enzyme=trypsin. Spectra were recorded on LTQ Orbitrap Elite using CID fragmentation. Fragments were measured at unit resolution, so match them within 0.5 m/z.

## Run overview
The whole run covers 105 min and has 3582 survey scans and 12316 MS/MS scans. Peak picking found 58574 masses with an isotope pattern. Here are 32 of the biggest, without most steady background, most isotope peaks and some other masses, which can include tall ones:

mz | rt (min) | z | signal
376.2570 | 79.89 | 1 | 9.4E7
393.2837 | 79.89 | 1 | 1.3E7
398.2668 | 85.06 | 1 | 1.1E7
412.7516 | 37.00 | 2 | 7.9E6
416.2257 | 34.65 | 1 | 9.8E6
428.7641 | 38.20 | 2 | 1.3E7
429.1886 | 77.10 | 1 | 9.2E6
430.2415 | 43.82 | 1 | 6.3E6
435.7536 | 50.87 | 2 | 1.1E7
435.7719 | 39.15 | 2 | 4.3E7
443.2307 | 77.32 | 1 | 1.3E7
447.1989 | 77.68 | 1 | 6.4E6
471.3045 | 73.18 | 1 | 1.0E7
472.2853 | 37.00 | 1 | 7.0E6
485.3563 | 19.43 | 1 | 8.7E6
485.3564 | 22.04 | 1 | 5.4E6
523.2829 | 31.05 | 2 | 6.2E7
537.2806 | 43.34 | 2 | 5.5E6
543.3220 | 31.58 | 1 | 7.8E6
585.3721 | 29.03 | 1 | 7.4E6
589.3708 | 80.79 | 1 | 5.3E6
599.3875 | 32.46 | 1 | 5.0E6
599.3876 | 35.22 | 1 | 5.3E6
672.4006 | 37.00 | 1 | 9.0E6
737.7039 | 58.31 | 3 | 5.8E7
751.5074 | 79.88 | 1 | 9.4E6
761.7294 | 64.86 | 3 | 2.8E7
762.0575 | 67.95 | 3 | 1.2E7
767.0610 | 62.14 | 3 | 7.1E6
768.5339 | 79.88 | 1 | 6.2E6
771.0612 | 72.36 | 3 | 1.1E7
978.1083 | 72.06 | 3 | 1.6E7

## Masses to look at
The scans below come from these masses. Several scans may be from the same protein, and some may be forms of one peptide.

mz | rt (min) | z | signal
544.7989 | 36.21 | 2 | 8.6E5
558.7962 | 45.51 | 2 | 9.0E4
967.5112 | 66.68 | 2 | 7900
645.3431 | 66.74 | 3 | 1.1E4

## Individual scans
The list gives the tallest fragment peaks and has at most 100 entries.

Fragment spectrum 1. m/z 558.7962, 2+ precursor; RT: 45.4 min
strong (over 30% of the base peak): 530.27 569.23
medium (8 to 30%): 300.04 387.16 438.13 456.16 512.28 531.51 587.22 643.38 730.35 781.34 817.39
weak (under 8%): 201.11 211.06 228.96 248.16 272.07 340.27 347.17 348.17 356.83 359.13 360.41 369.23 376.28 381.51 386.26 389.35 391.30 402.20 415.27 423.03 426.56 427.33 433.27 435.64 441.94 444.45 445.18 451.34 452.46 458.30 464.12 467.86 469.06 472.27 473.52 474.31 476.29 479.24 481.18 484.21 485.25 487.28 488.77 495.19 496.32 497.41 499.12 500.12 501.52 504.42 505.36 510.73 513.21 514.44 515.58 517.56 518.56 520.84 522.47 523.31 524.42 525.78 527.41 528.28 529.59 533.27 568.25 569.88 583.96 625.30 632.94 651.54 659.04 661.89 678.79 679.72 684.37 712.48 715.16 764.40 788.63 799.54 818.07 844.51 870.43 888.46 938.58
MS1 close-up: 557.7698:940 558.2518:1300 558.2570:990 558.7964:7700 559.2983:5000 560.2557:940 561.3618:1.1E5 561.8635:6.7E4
Peak assignments: 433.27: y4 | 530.27: y5 | 643.38: y6 | 730.35: y7 | 817.39: y8 | 300.04: b3 | 387.16: b4 | 474.31: b5 | 587.22: b6 | 415.27: y4-H2O | 512.28: y5-H2O | 625.30: y6-H2O | 870.43: y9-H2O | 369.23: b4-H2O | 456.16: b5-H2O | 569.23: b6-H2O | 201.11: a2 | 272.07: a3
Rank 1: [Formyl]-SLASSLPGQTK
P(correct): 0.90

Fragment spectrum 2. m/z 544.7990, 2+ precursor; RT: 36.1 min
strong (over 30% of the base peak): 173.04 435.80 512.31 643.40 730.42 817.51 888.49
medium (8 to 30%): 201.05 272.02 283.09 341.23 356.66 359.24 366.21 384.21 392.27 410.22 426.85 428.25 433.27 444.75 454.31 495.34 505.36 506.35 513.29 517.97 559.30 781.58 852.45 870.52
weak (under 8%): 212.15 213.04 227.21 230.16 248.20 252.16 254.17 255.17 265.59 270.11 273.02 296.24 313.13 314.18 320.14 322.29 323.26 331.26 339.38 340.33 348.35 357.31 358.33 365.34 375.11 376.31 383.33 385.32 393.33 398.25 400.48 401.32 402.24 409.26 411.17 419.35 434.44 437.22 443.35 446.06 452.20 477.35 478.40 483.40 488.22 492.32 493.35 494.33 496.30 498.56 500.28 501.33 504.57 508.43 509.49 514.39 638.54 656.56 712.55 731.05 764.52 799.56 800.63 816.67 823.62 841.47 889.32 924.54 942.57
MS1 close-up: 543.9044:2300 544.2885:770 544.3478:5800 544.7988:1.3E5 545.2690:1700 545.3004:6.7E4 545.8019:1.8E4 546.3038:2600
Compared with scan 1, the neutral mass is about 27.99 Da lighter. Recurring here: that scan's y4, y6, y7 and y8. Shifted by that mass: scan 1's b4 to 359.24, b6 to 559.30.
Peak assignments: 248.20: y2 | 433.27: y4 | 643.40: y6 | 730.42: y7 | 817.51: y8 | 888.49: y9 | 444.75: y9++ | 201.05: b2 | 359.24: b4 | 559.30: b6 | 841.47: b9 | 942.57: b10 | 230.16: y2-H2O | 870.52: y9-H2O | 435.80: y9-H2O++ | 254.17: b3-H2O | 341.23: b4-H2O | 428.25: b5-H2O | 924.54: b10-H2O | 173.04: a2 | 331.26: a4 | 434.44: y4 13C | 889.32: y9 13C
Rank 1: SLASSLPGQTK
P(correct): 0.99

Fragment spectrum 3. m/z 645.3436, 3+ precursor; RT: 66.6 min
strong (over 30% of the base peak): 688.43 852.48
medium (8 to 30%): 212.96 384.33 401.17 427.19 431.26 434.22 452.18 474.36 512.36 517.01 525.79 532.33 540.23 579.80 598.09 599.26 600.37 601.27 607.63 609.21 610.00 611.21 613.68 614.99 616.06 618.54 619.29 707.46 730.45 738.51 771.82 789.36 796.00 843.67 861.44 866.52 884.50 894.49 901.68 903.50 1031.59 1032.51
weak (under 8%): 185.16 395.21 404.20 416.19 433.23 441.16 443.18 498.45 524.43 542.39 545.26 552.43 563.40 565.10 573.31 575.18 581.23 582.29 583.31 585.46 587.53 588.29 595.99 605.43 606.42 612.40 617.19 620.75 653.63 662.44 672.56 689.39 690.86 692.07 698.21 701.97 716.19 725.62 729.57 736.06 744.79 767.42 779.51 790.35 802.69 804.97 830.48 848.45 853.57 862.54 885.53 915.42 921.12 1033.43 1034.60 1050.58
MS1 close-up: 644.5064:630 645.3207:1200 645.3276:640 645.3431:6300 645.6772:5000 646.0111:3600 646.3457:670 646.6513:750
Peak assignments: 404.20: y4 | 532.33: y5 | 688.43: y7 | 789.36: y8 | 903.50: y9 | 452.18: y9++ | 1050.58: y10 | 525.79: y10++ | 662.44: y13++ | 804.97: y16++ | 861.44: y17++ | 212.96: b2 | 441.16: b4 | 540.23: b5 | 611.21: b6 | 884.50: b9 | 1031.59: b10 | 894.49: b18++ | 852.48: y17-H2O++ | 767.42: b8-H2O | 614.99: b12-H2O++ | 185.16: a2 | 512.36: a5 | 612.40: b6 13C | 689.39: y7 13C | 790.35: y8 13C | 885.53: b9 13C
Rank 1: IVLDVASSVFNTGVQEGAK
P(correct): 0.99

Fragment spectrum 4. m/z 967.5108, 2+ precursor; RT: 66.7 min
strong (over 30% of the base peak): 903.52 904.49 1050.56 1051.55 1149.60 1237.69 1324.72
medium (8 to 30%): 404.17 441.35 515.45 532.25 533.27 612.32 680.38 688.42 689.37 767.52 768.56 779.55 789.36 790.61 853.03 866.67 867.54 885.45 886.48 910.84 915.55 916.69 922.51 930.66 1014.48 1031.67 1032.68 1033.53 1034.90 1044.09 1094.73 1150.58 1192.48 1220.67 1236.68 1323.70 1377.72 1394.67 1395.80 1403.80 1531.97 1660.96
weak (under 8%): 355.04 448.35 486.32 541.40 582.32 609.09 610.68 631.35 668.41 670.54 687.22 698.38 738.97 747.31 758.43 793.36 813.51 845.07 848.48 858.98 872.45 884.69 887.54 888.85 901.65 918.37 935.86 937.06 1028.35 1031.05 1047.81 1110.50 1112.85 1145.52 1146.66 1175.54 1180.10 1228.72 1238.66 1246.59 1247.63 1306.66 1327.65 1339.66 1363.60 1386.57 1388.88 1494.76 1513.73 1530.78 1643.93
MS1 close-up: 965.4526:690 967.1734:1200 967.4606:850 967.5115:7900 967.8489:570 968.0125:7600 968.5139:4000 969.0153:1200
Same neutral mass as scan 3, in a different charge state and at about the same time. Shared peaks include that scan's b9, b10, y4, y5, y7, y8, y9 and y10.
Peak assignments: 404.17: y4 | 532.25: y5 | 631.35: y6 | 688.42: y7 | 789.36: y8 | 903.52: y9 | 1050.56: y10 | 1149.60: y11 | 1236.68: y12 | 1323.70: y13 | 1394.67: y14 | 441.35: b4 | 698.38: b7 | 884.69: b9 | 1031.67: b10 | 1145.52: b11 | 1246.59: b12 | 1530.78: b15 | 885.45: y9-H2O | 886.48: y9-NH3 | 1306.66: y13-NH3 | 1377.72: y14-NH3 | 680.38: b7-H2O | 767.52: b8-H2O | 1228.72: b12-H2O | 1513.73: b15-NH3 | 689.37: y7 13C | 887.54: y9-NH3 13C | 1146.66: b11 13C | 1150.58: y11 13C
Rank 1: IVLDVASSVFNTGVQEGAK
P(correct): 0.99

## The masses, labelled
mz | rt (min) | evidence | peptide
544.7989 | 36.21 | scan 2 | SLASSLPGQTK
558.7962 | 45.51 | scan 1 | [Formyl]-SLASSLPGQTK
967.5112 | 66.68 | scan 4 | IVLDVASSVFNTGVQEGAK
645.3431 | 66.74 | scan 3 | IVLDVASSVFNTGVQEGAK